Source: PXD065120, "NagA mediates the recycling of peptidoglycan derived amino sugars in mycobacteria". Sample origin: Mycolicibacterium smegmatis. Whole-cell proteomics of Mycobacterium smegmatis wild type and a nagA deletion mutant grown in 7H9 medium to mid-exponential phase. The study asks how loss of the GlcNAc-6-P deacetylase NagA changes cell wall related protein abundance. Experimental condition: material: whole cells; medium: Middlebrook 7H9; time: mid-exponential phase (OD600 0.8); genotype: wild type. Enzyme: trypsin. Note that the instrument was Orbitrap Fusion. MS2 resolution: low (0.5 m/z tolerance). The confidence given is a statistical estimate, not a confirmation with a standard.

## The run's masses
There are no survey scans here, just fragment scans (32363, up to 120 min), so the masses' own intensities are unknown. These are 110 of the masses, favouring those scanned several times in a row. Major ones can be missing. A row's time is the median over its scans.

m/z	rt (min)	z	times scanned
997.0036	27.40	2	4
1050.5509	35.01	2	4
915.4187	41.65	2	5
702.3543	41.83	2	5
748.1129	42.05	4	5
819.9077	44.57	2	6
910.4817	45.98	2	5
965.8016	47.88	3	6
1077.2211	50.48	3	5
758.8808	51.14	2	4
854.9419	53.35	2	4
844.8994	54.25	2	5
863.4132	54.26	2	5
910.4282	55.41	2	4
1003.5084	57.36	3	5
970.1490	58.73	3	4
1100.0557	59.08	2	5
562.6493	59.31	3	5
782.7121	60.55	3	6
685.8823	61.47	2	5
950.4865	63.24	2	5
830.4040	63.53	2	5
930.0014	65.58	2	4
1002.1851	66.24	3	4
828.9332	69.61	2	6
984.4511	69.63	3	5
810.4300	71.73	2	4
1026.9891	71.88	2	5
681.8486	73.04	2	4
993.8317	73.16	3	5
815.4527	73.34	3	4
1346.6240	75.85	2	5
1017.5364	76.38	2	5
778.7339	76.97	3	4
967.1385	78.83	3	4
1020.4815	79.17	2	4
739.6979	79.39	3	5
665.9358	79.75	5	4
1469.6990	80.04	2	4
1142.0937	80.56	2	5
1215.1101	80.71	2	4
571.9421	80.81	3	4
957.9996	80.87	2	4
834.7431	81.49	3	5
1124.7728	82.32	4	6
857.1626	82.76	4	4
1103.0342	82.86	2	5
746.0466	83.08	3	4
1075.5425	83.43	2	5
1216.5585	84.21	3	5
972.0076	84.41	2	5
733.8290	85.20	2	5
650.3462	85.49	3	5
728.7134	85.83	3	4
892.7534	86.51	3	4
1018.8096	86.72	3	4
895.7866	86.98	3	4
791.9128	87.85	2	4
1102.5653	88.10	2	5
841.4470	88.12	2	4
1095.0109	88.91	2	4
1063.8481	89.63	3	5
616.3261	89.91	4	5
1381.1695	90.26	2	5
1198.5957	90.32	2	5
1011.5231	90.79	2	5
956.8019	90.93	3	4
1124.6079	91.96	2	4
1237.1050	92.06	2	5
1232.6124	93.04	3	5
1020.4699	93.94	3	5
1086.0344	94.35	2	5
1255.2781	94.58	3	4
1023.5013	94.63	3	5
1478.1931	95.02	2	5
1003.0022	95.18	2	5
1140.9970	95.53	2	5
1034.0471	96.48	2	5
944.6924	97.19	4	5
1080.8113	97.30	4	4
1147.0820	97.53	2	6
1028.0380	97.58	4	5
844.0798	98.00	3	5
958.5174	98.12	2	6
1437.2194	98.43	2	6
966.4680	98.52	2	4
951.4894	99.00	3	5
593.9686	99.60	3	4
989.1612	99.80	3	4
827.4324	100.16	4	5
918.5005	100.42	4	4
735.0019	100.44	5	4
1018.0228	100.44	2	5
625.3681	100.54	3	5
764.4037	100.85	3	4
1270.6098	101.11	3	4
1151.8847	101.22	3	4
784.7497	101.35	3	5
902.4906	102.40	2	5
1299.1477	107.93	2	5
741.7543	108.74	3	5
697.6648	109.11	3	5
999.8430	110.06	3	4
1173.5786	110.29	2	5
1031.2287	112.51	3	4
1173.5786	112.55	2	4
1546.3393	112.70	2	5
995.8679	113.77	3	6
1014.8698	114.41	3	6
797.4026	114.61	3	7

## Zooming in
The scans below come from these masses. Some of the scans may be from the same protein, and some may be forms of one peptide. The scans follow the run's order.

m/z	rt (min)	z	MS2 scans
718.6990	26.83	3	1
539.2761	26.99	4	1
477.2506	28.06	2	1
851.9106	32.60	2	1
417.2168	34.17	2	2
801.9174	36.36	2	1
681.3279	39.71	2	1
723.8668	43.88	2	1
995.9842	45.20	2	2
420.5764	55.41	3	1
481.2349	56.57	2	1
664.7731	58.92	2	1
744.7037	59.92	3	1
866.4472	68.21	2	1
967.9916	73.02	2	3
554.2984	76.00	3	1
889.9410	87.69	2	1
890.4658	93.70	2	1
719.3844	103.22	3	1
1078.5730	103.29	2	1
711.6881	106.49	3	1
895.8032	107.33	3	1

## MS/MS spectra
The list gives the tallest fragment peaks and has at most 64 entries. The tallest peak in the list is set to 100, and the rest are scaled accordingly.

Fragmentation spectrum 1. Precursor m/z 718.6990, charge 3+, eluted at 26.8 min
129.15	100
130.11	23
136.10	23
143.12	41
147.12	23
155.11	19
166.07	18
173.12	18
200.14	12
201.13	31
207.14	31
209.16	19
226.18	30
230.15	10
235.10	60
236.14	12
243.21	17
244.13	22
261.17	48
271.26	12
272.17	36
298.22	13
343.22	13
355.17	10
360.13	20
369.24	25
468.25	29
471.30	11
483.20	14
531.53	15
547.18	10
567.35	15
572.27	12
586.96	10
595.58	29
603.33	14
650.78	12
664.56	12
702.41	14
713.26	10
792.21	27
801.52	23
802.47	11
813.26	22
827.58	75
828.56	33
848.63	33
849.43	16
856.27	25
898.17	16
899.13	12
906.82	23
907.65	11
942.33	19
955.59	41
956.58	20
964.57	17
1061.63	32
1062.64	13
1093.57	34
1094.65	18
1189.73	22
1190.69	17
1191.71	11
Call: KAAEATGATYEPHPAEAVVNK
Certainty: 99%
Fragment ions: 129.15 y1-H2O, 136.10 imm Y, 147.12 y1, 200.14 b2, 230.15 y4^2, 243.21 a3 or y2-H2O, 261.17 y2, 271.26 b3, 343.22 y3-NH3, 360.13 y3, 471.30 b5, 531.53 y10^2, 547.18 b11^2, 572.27 b6, 586.96 b12-H2O^2 or y11-H2O^2, 664.56 b13^2, 792.21 y15^2, 801.52 b9, 802.47 b9+i, 813.26 b16^2, 827.58 y8, 828.56 y8+i, 848.63 b17^2, 898.17 b18^2, 964.57 y9, 1061.63 y10, 1062.64 y10+i, 1093.57 b11, 1094.65 b11+i

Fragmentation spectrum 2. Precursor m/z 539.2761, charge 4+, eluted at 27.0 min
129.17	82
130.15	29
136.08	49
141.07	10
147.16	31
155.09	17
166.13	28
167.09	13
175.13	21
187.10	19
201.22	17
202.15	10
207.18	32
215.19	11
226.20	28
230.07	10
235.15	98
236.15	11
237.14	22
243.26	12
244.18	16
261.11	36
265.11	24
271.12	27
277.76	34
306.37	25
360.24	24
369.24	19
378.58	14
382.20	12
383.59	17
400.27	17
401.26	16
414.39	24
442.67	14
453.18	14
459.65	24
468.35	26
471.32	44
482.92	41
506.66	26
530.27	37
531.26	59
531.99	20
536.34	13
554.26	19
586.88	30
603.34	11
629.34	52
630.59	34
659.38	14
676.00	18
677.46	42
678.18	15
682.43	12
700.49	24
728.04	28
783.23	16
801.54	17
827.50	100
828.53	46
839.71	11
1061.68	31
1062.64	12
The same neutral mass as scan 1, in a different charge state and at about the same time. The peaks in common include scan 1's b5, b9, y1, y2, y3, y8, y10 and y10^2.
Call: KAAEATGATYEPHPAEAVVNK
Certainty: 99%
Fragment ions: 129.17 y1-H2O, 136.08 imm Y, 147.16 y1, 243.26 a3 or y2-H2O, 244.18 y2-NH3, 261.11 y2, 271.12 b3, 360.24 y3, 382.20 b4-H2O, 400.27 b4, 414.39 y8^2, 453.18 b5-H2O, 471.32 b5, 482.92 b10^2, 530.27 y5, 531.26 y10^2, 554.26 b6-H2O, 586.88 b12-H2O^2 or y11-H2O^2, 629.34 b7, 659.38 y6, 677.46 y12^2, 682.43 b8-H2O, 700.49 b8, 728.04 y13^2, 801.54 b9, 827.50 y8, 828.53 y8+i, 1061.68 y10, 1062.64 y10+i

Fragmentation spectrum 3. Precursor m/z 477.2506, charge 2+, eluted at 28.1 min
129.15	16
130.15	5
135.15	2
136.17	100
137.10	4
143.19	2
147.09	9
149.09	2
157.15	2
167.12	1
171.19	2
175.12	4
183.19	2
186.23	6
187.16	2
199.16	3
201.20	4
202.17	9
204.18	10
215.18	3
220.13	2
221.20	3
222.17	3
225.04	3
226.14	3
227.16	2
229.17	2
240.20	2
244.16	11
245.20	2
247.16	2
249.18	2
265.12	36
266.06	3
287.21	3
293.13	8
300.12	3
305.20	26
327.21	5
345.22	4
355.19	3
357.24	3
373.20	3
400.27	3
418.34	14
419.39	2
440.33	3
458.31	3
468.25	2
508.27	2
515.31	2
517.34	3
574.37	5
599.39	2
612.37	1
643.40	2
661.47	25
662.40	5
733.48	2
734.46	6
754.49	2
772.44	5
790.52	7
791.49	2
Call: YESGVLTGK
Certainty: 99%
Fragment ions: 129.15 y1-H2O, 147.09 y1, 186.23 y2-H2O, 204.18 y2, 265.12 a2, 287.21 y3-H2O, 293.13 b2, 305.20 y3, 400.27 y4-H2O, 418.34 y4, 419.39 y4+i, 517.34 y5, 574.37 y6, 643.40 y7-H2O, 661.47 y7, 662.40 y7+i, 772.44 y8-H2O, 790.52 y8, 791.49 y8+i

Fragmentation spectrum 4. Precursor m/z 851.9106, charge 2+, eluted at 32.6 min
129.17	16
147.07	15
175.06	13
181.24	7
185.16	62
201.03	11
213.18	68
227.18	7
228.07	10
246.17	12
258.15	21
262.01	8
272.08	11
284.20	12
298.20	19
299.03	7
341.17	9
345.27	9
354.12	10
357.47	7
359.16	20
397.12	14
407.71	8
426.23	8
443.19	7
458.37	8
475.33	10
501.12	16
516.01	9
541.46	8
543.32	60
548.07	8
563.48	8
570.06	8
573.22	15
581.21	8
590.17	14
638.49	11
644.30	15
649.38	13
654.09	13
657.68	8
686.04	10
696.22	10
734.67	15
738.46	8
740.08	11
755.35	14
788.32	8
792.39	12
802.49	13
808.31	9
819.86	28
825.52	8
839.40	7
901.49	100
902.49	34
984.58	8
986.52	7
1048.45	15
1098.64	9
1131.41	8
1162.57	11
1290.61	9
Call: IVAEGANM(ox)PC(cam)TPEAVK
Certainty: 99%
Fragment ions: 129.17 y1-H2O, 147.07 y1, 185.16 a2, 213.18 b2, 246.17 y2, 284.20 b3, 543.32 y5, 644.30 y6, 802.49 b8, 901.49 y8, 902.49 y8+i, 1048.45 y9, 1162.57 y10, 1290.61 y12

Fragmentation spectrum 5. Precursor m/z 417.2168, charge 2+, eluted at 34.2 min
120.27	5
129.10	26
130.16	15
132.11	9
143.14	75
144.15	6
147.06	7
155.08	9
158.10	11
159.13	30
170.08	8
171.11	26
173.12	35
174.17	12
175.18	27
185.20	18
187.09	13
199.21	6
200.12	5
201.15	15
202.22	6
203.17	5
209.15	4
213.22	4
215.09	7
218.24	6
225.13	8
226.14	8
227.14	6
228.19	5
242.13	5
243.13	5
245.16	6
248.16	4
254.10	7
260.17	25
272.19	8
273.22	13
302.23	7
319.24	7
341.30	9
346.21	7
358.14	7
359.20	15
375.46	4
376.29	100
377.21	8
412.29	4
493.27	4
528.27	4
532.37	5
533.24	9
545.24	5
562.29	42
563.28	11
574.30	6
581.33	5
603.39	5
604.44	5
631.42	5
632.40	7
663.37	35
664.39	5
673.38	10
Call: GLTWGGSR
Certainty: 99%
Fragment ions: 143.14 a2, 158.10 y1-NH3, 159.13 imm W, 171.11 b2, 175.18 y1, 245.16 y2-NH3, 254.10 b3-H2O, 272.19 b3, 302.23 y3-NH3, 319.24 y3, 358.14 y4-H2O, 359.20 y4-NH3, 376.29 y4, 377.21 y4+i, 545.24 y5-NH3, 562.29 y5, 563.28 y5+i, 663.37 y6, 664.39 y6+i

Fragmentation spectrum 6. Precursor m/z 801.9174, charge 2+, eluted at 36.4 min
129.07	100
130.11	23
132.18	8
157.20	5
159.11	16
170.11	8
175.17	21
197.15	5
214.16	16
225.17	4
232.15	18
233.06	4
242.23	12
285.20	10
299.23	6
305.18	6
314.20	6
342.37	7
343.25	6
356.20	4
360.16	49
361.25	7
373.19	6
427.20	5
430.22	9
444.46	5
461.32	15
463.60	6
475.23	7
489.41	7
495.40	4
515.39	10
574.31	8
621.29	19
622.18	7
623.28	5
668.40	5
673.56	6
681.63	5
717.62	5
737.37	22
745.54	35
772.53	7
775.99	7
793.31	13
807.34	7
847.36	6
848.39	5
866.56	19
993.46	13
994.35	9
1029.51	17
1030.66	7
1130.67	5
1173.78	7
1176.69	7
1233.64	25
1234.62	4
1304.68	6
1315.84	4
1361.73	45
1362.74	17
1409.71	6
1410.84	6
Call: LKGAGFYEYVDGKR
Certainty: 99%
Fragment ions: 157.20 y1-H2O, 175.17 y1, 214.16 a2, 225.17 b2-NH3, 242.23 b2, 285.20 y2-H2O, 299.23 b3, 360.16 y3, 361.25 y3+i, 427.20 b5, 475.23 y4, 515.39 y8^2 or b9^2, 574.31 y5 or b6, 737.37 y6 or b7, 745.54 y13^2, 866.56 y7 or b8, 1029.51 y8 or b9, 1176.69 y9, 1233.64 y10, 1234.62 y10+i, 1304.68 y11, 1361.73 y12, 1362.74 y12+i

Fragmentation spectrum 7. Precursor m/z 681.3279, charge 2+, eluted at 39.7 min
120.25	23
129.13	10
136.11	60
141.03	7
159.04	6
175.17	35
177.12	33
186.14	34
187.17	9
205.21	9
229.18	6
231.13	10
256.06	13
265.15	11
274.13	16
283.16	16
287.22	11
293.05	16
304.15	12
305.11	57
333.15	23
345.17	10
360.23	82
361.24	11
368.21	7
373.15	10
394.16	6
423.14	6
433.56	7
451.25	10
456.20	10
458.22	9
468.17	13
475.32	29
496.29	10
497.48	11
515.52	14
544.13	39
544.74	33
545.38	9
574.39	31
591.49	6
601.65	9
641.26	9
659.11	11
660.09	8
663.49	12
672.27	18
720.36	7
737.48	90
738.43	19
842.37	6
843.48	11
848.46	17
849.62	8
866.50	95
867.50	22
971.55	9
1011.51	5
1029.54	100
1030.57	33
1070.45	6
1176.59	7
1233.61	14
Against scan 6, the neutral mass is about 241.18 Da lighter. Shared peaks include that scan's y1, y3, y4, y9 and y10. Moved by the same mass: that scan's b5 to 186.14 (b3 here).
Call: GAGFYEYVDGKR
Certainty: 99%
Fragment ions: 120.25 imm F, 129.13 b2, 136.11 imm Y, 175.17 y1, 186.14 b3, 333.15 b4, 360.23 y3, 361.24 y3+i, 458.22 y4-NH3, 468.17 a5, 475.32 y4, 496.29 b5, 515.52 y8^2, 574.39 y5, 672.27 p-H2O^2, 720.36 y6-NH3, 737.48 y6, 738.43 y6+i, 848.46 y7-H2O, 849.62 y7-H2O+i, 866.50 y7, 867.50 y7+i, 1011.51 y8-H2O, 1029.54 y8, 1030.57 y8+i, 1176.59 y9, 1233.61 y10

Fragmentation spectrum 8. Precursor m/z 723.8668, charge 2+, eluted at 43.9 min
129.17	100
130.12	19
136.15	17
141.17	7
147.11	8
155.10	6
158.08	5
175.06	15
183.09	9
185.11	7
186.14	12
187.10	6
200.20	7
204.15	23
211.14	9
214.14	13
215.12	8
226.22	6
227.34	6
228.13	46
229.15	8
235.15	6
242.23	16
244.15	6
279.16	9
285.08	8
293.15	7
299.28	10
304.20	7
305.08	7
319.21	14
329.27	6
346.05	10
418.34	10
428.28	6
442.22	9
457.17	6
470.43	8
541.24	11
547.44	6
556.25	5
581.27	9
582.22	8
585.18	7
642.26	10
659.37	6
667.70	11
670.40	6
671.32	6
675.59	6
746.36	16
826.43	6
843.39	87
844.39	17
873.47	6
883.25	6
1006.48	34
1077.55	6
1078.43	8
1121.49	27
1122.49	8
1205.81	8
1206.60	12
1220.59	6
Against scan 6, this peptide measures about 156.10 Da lighter. The peaks in common include scan 6's b2 and b3. Moved by the same mass, divided by the ion's charge: that scan's y3 to 204.15 (y2 here), y4 to 319.21 (y3 here), y10 to 1077.55 (y9 here), y13^2 to 667.70 (y12^2 here).
Call: LKGAGFYEYVDGK
Certainty: 99%
Fragment ions: 129.17 y1-H2O, 136.15 imm Y, 147.11 y1, 186.14 y2-H2O, 204.15 y2, 214.14 a2, 242.23 b2, 299.28 b3, 319.21 y3, 418.34 y4, 428.28 y7-H2O^2, 581.27 y5, 667.70 y12^2, 873.47 y7, 1077.55 y9

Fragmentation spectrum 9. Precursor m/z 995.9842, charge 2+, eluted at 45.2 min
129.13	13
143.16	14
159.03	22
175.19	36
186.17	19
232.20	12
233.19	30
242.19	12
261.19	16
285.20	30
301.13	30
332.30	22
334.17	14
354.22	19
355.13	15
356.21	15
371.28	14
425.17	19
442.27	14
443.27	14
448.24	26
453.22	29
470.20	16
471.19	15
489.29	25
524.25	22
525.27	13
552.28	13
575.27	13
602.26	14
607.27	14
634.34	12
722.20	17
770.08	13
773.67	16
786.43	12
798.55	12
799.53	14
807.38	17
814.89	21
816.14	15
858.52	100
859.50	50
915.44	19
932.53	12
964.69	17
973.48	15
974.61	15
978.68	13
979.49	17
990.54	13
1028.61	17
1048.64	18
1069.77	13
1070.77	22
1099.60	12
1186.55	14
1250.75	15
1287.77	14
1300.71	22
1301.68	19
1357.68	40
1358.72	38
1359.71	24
Call: AVNAGGVATSALEM(ox)QQNASR
Certainty: 90%
Fragment ions: 143.16 a2, 175.19 y1, 285.20 b3, 356.21 b4, 442.27 a6, 453.22 b6-NH3, 470.20 b6, 552.28 b7-NH3, 575.27 y5, 979.49 y8, 1250.75 y11

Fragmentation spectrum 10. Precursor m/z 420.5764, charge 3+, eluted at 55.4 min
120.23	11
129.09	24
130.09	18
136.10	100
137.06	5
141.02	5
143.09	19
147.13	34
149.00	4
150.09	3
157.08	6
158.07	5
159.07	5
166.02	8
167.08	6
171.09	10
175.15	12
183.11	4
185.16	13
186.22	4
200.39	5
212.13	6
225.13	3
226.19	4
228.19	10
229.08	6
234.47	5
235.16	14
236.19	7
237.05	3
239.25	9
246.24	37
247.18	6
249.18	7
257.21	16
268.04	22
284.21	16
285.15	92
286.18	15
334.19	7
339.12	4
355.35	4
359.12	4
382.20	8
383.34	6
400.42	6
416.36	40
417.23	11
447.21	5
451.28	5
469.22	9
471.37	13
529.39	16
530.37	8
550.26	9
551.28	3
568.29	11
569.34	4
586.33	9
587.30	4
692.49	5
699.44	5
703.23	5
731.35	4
Call: FHPSVYLGIVK
Certainty: 99%
Fragment ions: 129.09 y1-H2O, 136.10 imm Y, 143.09 b2^2, 147.13 y1, 228.19 y2-H2O, 235.16 b4^2, 246.24 y2, 285.15 b2, 382.20 b3, 416.36 y4, 417.23 y4+i, 469.22 b4, 529.39 y5, 550.26 b5-H2O, 551.28 b5-H2O+i, 568.29 b5, 569.34 b5+i, 692.49 y6, 731.35 b6

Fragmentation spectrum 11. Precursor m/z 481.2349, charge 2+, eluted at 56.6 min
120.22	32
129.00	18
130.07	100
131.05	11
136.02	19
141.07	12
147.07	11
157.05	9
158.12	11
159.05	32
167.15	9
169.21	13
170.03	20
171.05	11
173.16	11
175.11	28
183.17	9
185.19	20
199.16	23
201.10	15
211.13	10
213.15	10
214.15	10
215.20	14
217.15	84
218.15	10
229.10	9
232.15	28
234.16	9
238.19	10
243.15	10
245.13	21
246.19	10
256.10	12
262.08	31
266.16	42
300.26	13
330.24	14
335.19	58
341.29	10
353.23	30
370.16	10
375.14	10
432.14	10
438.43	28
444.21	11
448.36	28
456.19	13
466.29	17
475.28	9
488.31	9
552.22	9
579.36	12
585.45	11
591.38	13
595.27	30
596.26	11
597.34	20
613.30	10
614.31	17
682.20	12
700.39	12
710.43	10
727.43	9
Call: FNPPASLES
Certainty: 75%
Fragment ions: 234.16 a2, 245.13 b2-NH3, 262.08 b2, 341.29 b3-H2O, 456.19 b4, 614.31 b6, 700.39 y7, 727.43 b7

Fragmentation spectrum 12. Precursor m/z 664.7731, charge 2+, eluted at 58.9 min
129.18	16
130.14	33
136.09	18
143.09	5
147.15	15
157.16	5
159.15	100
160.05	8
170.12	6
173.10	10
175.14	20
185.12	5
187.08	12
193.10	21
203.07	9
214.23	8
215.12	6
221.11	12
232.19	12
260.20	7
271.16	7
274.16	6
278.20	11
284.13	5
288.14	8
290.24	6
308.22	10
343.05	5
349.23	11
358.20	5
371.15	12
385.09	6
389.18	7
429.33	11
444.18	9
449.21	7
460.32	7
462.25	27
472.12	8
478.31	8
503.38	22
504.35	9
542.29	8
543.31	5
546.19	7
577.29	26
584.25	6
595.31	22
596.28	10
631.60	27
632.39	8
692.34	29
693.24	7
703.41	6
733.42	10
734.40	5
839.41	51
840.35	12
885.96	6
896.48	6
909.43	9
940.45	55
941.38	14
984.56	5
Call: DSWTFDDTEGR
Certainty: 99%
Fragment ions: 157.16 y1-H2O, 159.15 imm W, 175.14 y1 or a2, 185.12 b2-H2O, 203.07 b2, 214.23 y2-H2O, 232.19 y2, 371.15 b3-H2O, 389.18 b3, 444.18 y4-H2O, 462.25 y4 or a4, 472.12 b4-H2O, 577.29 y5, 692.34 y6, 693.24 y6+i, 839.41 y7, 840.35 y7+i, 940.45 y8, 941.38 y8+i

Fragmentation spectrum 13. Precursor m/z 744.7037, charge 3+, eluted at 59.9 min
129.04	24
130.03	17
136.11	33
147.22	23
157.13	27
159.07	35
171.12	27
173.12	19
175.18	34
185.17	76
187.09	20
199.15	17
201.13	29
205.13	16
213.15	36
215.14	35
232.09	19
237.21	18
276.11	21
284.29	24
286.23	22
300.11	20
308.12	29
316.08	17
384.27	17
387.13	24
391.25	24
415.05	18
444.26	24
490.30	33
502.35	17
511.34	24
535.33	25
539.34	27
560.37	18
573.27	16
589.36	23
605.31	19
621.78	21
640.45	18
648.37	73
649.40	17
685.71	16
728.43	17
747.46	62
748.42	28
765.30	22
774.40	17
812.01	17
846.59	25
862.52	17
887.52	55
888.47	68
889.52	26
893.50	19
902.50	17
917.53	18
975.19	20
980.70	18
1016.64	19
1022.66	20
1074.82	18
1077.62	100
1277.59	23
Call: VHALGGIVVAC(cam)SDSGGYVVDEK
Certainty: 99%
Fragment ions: 136.11 imm Y, 147.22 y1, 237.21 b2, 276.11 y2, 308.12 b3, 391.25 y3, 490.30 y4, 535.33 b6, 539.34 b11^2, 589.36 y5, 640.45 b13^2, 648.37 b7, 649.40 b7+i, 747.46 b8, 748.42 b8+i, 846.59 b9, 917.53 b10, 1077.62 b11

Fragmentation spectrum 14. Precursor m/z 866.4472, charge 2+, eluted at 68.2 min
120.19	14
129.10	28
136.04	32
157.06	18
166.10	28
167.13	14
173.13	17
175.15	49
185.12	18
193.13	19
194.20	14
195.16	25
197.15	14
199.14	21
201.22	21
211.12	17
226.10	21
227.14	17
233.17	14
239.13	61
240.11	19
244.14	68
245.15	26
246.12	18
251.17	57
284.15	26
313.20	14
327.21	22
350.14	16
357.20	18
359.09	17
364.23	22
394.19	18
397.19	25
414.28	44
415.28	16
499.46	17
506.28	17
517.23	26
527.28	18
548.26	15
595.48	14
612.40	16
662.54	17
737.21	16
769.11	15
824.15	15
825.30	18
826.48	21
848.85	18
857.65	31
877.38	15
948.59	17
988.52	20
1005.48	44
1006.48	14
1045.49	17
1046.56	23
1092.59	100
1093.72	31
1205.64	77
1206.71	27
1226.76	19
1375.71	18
Call: DQLGIISGASQSESLAR
Certainty: 99%
Fragment ions: 157.06 y1-H2O, 175.15 y1, 226.10 b2-H2O, 244.14 b2, 357.20 b3, 397.19 b4-NH3, 414.28 b4, 415.28 b4+i, 527.28 b5, 612.40 a6, 857.65 p-H2O^2, 877.38 y8, 948.59 y9, 988.52 y10-NH3, 1005.48 y10, 1006.48 y10+i, 1092.59 y11, 1093.72 y11+i, 1205.64 y12, 1206.71 y12+i, 1375.71 y14

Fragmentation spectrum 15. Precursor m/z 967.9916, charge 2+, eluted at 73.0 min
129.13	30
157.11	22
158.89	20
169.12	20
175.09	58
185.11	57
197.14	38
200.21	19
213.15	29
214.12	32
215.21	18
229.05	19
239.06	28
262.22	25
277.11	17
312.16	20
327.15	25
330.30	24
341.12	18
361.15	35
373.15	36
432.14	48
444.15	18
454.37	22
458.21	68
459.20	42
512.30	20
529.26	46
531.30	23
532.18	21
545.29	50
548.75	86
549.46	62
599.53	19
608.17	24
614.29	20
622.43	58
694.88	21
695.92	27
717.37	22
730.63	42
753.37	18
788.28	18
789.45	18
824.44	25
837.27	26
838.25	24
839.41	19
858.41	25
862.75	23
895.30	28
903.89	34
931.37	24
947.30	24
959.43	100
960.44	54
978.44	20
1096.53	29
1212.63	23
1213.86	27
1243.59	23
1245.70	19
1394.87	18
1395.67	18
Call: RQEDFIGIHFFSPVDK
Certainty: 99%
Fragment ions: 129.13 a1, 262.22 y2, 361.15 y3, 458.21 y4, 512.30 b4-NH3, 529.26 b4, 545.29 y5, 548.75 b9^2, 622.43 b10^2, 695.92 b11^2, 839.41 y7, 1096.53 b9, 1243.59 b10

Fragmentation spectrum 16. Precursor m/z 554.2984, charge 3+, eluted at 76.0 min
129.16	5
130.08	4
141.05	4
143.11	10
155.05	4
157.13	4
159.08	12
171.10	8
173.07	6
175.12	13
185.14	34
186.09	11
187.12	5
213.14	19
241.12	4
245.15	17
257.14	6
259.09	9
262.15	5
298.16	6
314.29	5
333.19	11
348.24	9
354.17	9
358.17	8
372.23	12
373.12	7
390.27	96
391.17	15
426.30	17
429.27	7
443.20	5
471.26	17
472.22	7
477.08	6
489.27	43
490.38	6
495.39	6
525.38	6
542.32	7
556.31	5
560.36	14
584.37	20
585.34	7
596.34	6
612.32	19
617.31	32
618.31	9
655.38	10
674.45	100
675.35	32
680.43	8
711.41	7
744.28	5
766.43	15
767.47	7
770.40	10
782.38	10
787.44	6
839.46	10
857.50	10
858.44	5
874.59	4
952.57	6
Call: RVGLWPGLADTFGSGK
Certainty: 99%
Fragment ions: 157.13 b3^2, 159.08 imm W, 348.24 y4, 426.30 b4, 495.39 y5, 525.38 y11^2, 596.34 y6, 612.32 b5, 674.45 y13^2, 711.41 y7, 766.43 b7, 767.47 b7+i, 782.38 y8, 952.57 y10

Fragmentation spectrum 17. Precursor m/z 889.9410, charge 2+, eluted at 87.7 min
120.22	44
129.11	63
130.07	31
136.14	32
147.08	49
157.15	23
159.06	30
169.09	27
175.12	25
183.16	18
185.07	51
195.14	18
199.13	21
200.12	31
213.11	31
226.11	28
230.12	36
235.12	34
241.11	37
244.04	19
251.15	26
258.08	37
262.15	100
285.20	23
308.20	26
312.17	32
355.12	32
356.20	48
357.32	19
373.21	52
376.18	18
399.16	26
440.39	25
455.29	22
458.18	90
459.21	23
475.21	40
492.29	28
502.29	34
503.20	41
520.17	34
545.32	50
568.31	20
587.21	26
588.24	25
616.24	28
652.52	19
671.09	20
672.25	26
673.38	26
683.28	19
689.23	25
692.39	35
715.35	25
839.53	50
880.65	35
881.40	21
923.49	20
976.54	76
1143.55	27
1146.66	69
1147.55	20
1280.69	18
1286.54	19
Relative to scan 15, the neutral mass is about 156.10 Da lighter. The peaks in common include scan 15's y2, y4, y5 and y7. Moved by the same mass: scan 15's b4 to 373.21 (b3 here).
Call: QEDFIGIHFFSPVDK
Certainty: 99%
Fragment ions: 120.22 imm F, 129.11 y1-H2O, 147.08 y1, 230.12 a2, 241.11 b2-NH3, 258.08 b2, 262.15 y2, 355.12 b3-H2O, 356.20 b3-NH3, 373.21 b3, 440.39 y4-H2O, 458.18 y4, 459.21 y4+i, 492.29 a4, 502.29 b4-H2O, 503.20 b4-NH3, 520.17 b4, 545.32 y5, 616.24 b5-NH3, 672.25 b6-H2O, 673.38 b6-NH3, 692.39 y6, 839.53 y7, 880.65 p-H2O^2, 923.49 b8-NH3, 976.54 y8, 1146.66 y10, 1147.55 y10+i

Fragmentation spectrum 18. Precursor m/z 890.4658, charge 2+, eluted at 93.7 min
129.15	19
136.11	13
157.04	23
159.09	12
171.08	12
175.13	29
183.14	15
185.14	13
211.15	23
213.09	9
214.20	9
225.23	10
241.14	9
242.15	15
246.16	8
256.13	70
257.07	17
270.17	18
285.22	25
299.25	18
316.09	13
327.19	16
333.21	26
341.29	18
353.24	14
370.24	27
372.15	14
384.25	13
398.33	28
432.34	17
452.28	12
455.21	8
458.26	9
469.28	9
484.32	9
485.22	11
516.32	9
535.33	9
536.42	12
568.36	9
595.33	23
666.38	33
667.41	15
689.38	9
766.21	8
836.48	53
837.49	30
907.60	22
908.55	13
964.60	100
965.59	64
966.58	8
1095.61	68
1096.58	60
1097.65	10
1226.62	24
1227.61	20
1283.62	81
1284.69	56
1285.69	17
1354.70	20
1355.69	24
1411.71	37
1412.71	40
Call: VGVLGAGMMGAGIAYVSAR
Certainty: 99%
Fragment ions: 129.15 a2, 136.11 imm Y, 157.04 b2, 175.13 y1, 246.16 y2, 256.13 b3, 333.21 y3, 341.29 a4, 398.33 a5, 432.34 y4, 469.28 a6, 536.42 b7-H2O, 595.33 y5, 666.38 y6, 836.48 y8, 837.49 y8+i, 907.60 y9, 908.55 y9+i, 964.60 y10, 965.59 y10+i, 1095.61 y11, 1096.58 y11+i, 1226.62 y12, 1227.61 y12+i, 1283.62 y13, 1284.69 y13+i, 1354.70 y14, 1411.71 y15, 1412.71 y15+i

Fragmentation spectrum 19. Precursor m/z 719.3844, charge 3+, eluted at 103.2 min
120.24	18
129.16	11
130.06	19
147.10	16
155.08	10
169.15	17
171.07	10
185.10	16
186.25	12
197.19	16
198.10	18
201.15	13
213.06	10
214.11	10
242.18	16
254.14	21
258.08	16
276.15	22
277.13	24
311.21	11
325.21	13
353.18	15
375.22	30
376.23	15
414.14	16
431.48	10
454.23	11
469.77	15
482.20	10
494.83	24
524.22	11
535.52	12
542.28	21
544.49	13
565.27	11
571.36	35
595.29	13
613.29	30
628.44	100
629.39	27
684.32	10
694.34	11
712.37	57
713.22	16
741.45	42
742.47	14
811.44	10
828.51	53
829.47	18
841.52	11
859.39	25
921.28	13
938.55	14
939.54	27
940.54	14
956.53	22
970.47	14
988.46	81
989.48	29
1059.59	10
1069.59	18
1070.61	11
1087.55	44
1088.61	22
Call: EFHQAVFEVLQSLGPVVEK
Certainty: 99%
Fragment ions: 120.24 imm F, 129.16 y1-H2O, 130.06 y1-NH3, 147.10 y1, 276.15 y2, 277.13 b2, 375.22 y3, 414.14 b3, 494.83 b8^2, 524.22 b4-H2O, 542.28 b4, 544.49 b9^2, 571.36 y5, 595.29 b5-H2O, 613.29 b5, 628.44 y6, 629.39 y6+i, 684.32 a6, 694.34 b6-H2O, 712.37 b6, 713.22 b6+i, 741.45 y7, 742.47 y7+i, 811.44 y8-NH3, 828.51 y8, 829.47 y8+i, 859.39 b7, 938.55 y9-H2O, 939.54 y9-NH3, 956.53 y9, 970.47 b8-H2O, 988.46 b8, 989.48 b8+i, 1069.59 y10, 1070.61 y10+i, 1087.55 b9, 1088.61 b9+i

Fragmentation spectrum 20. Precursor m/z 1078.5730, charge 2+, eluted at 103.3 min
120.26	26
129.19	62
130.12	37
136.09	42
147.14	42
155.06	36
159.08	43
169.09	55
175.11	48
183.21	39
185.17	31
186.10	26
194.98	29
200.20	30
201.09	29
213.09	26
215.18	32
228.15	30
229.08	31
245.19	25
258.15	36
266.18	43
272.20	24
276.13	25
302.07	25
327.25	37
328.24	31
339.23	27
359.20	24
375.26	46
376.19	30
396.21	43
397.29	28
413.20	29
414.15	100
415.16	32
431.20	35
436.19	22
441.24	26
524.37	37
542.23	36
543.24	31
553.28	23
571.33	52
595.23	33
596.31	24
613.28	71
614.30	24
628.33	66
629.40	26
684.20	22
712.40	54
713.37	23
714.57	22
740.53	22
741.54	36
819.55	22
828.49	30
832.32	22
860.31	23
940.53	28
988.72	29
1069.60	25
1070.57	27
Same neutral mass as scan 19, in a different charge state and at about the same time. Recurring here: scan 19's b6, y1, y2, y3, y5, y6, y7 and y8.
Call: EFHQAVFEVLQSLGPVVEK
Certainty: 99%
Fragment ions: 129.19 y1-H2O, 147.14 y1, 276.13 y2, 375.26 y3, 396.21 b3-H2O, 414.15 b3, 415.16 b3+i, 542.23 b4, 553.28 y5-H2O, 571.33 y5, 595.23 b5-H2O, 613.28 b5, 614.30 b5+i, 628.33 y6, 629.40 y6+i, 712.40 b6, 713.37 b6+i, 741.54 y7, 828.49 y8, 940.53 y17^2

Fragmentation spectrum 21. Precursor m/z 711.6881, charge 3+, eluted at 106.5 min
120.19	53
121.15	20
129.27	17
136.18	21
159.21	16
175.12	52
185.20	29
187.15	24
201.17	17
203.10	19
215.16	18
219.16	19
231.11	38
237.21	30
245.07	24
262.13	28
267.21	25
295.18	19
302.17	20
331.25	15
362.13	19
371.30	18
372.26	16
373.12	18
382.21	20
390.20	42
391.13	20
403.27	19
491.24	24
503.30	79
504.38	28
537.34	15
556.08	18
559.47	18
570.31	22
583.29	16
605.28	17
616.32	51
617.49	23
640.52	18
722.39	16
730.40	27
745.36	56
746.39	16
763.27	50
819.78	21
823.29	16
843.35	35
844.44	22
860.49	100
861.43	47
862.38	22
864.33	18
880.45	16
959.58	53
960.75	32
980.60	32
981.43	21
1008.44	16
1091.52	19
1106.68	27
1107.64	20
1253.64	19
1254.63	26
Call: TEATGYGTVFFVDEILQSR
Certainty: 99%
Fragment ions: 120.19 imm F, 136.18 imm Y, 175.12 y1, 203.10 a2, 231.11 b2, 262.13 y2, 302.17 b3, 373.12 y3-NH3 or y6^2, 390.20 y3, 403.27 b4, 503.30 y4, 504.38 y4+i, 605.28 b6-H2O, 616.32 y5, 617.49 y5+i, 745.36 y6, 746.39 y6+i, 763.27 b8-H2O, 860.49 y7, 861.43 y7+i, 880.45 b9, 959.58 y8, 960.75 y8+i, 1106.68 y9, 1107.64 y9+i, 1253.64 y10

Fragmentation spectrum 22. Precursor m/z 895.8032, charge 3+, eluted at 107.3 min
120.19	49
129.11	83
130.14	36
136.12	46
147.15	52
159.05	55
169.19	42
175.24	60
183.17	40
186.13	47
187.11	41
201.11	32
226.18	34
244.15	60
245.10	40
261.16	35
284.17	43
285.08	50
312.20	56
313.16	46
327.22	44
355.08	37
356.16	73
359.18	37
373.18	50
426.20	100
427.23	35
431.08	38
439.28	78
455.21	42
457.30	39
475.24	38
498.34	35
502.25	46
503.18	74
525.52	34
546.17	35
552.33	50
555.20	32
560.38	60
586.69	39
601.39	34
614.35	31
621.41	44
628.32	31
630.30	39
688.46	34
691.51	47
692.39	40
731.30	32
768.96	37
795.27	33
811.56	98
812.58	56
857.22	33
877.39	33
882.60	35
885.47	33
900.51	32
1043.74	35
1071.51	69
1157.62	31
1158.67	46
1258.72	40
Call: (pyro)-QEDFIGIHFFSPVDKMPLVEIIK
Certainty: 90%
Fragment ions: 120.19 imm F, 129.11 y1-H2O, 147.15 y1, 356.16 b3, 373.18 y3, 502.25 y4, 503.18 b4, 601.39 y5, 691.51 y12^2, 811.56 y7, 812.58 y7+i

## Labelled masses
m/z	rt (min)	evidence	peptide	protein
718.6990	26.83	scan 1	KAAEATGATYEPHPAEAVVNK	3-hydroxyacyl-CoA dehydrogenase (A0R465)
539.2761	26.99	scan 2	KAAEATGATYEPHPAEAVVNK	3-hydroxyacyl-CoA dehydrogenase (A0R465)
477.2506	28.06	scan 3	YESGVLTGK	Glutamate dehydrogenase (I7GFB9)
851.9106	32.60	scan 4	IVAEGANM(ox)PC(cam)TPEAVK	Glutamate dehydrogenase (I7GFB9)
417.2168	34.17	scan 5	GLTWGGSR	Glutamate dehydrogenase (I7GFB9)
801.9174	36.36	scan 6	LKGAGFYEYVDGKR	3-hydroxyacyl-CoA dehydrogenase (A0R465)
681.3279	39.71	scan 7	GAGFYEYVDGKR	3-hydroxyacyl-CoA dehydrogenase (A0R465)
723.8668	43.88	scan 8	LKGAGFYEYVDGK	3-hydroxyacyl-CoA dehydrogenase (A0R465)
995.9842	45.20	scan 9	AVNAGGVATSALEM(ox)QQNASR	Glutamate dehydrogenase (I7GFB9)
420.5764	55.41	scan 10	FHPSVYLGIVK	Glutamate dehydrogenase (I7GFB9)
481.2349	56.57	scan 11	FNPPASLES (uncertain)	3-hydroxyacyl-CoA dehydrogenase (A0R465), if the peptide is right
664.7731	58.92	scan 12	DSWTFDDTEGR	Glutamate dehydrogenase (I7GFB9)
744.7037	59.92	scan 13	VHALGGIVVAC(cam)SDSGGYVVDEK	Glutamate dehydrogenase (I7GFB9)
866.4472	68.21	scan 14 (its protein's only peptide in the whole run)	DQLGIISGASQSESLAR	glpK (rests on one peptide)
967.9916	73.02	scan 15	RQEDFIGIHFFSPVDK	3-hydroxyacyl-CoA dehydrogenase (A0R465)
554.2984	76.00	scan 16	RVGLWPGLADTFGSGK	3-hydroxyacyl-CoA dehydrogenase (A0R465)
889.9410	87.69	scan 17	QEDFIGIHFFSPVDK	3-hydroxyacyl-CoA dehydrogenase (A0R465)
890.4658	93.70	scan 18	VGVLGAGMMGAGIAYVSAR	3-hydroxyacyl-CoA dehydrogenase (A0R465)
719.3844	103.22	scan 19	EFHQAVFEVLQSLGPVVEK	Glutamate dehydrogenase (I7GFB9)
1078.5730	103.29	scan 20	EFHQAVFEVLQSLGPVVEK	Glutamate dehydrogenase (I7GFB9)
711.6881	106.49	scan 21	TEATGYGTVFFVDEILQSR	Glutamate dehydrogenase (I7GFB9)
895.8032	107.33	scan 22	(pyro)-QEDFIGIHFFSPVDKMPLVEIIK	3-hydroxyacyl-CoA dehydrogenase (A0R465)

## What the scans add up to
- Scans 1, 2, 6, 7, 8, 15, 16, 17, 18 and 22: 9 peptides of 3-hydroxyacyl-CoA dehydrogenase (MSMEG_5720, A0R465). These scans cover residues 328-346, 454-477, 569-589 and 599-627 of its 720 residues. Scan 11 may belong here too.
- Scans 3, 4, 5, 9, 10, 12, 13, 19, 20 and 21: 9 peptides of Glutamate dehydrogenase (MSMEI_5292, I7GFB9). These scans cover residues 24-42, 98-108, 191-207, 210-228, 253-274, 343-358 and 372-402 of its 449 residues.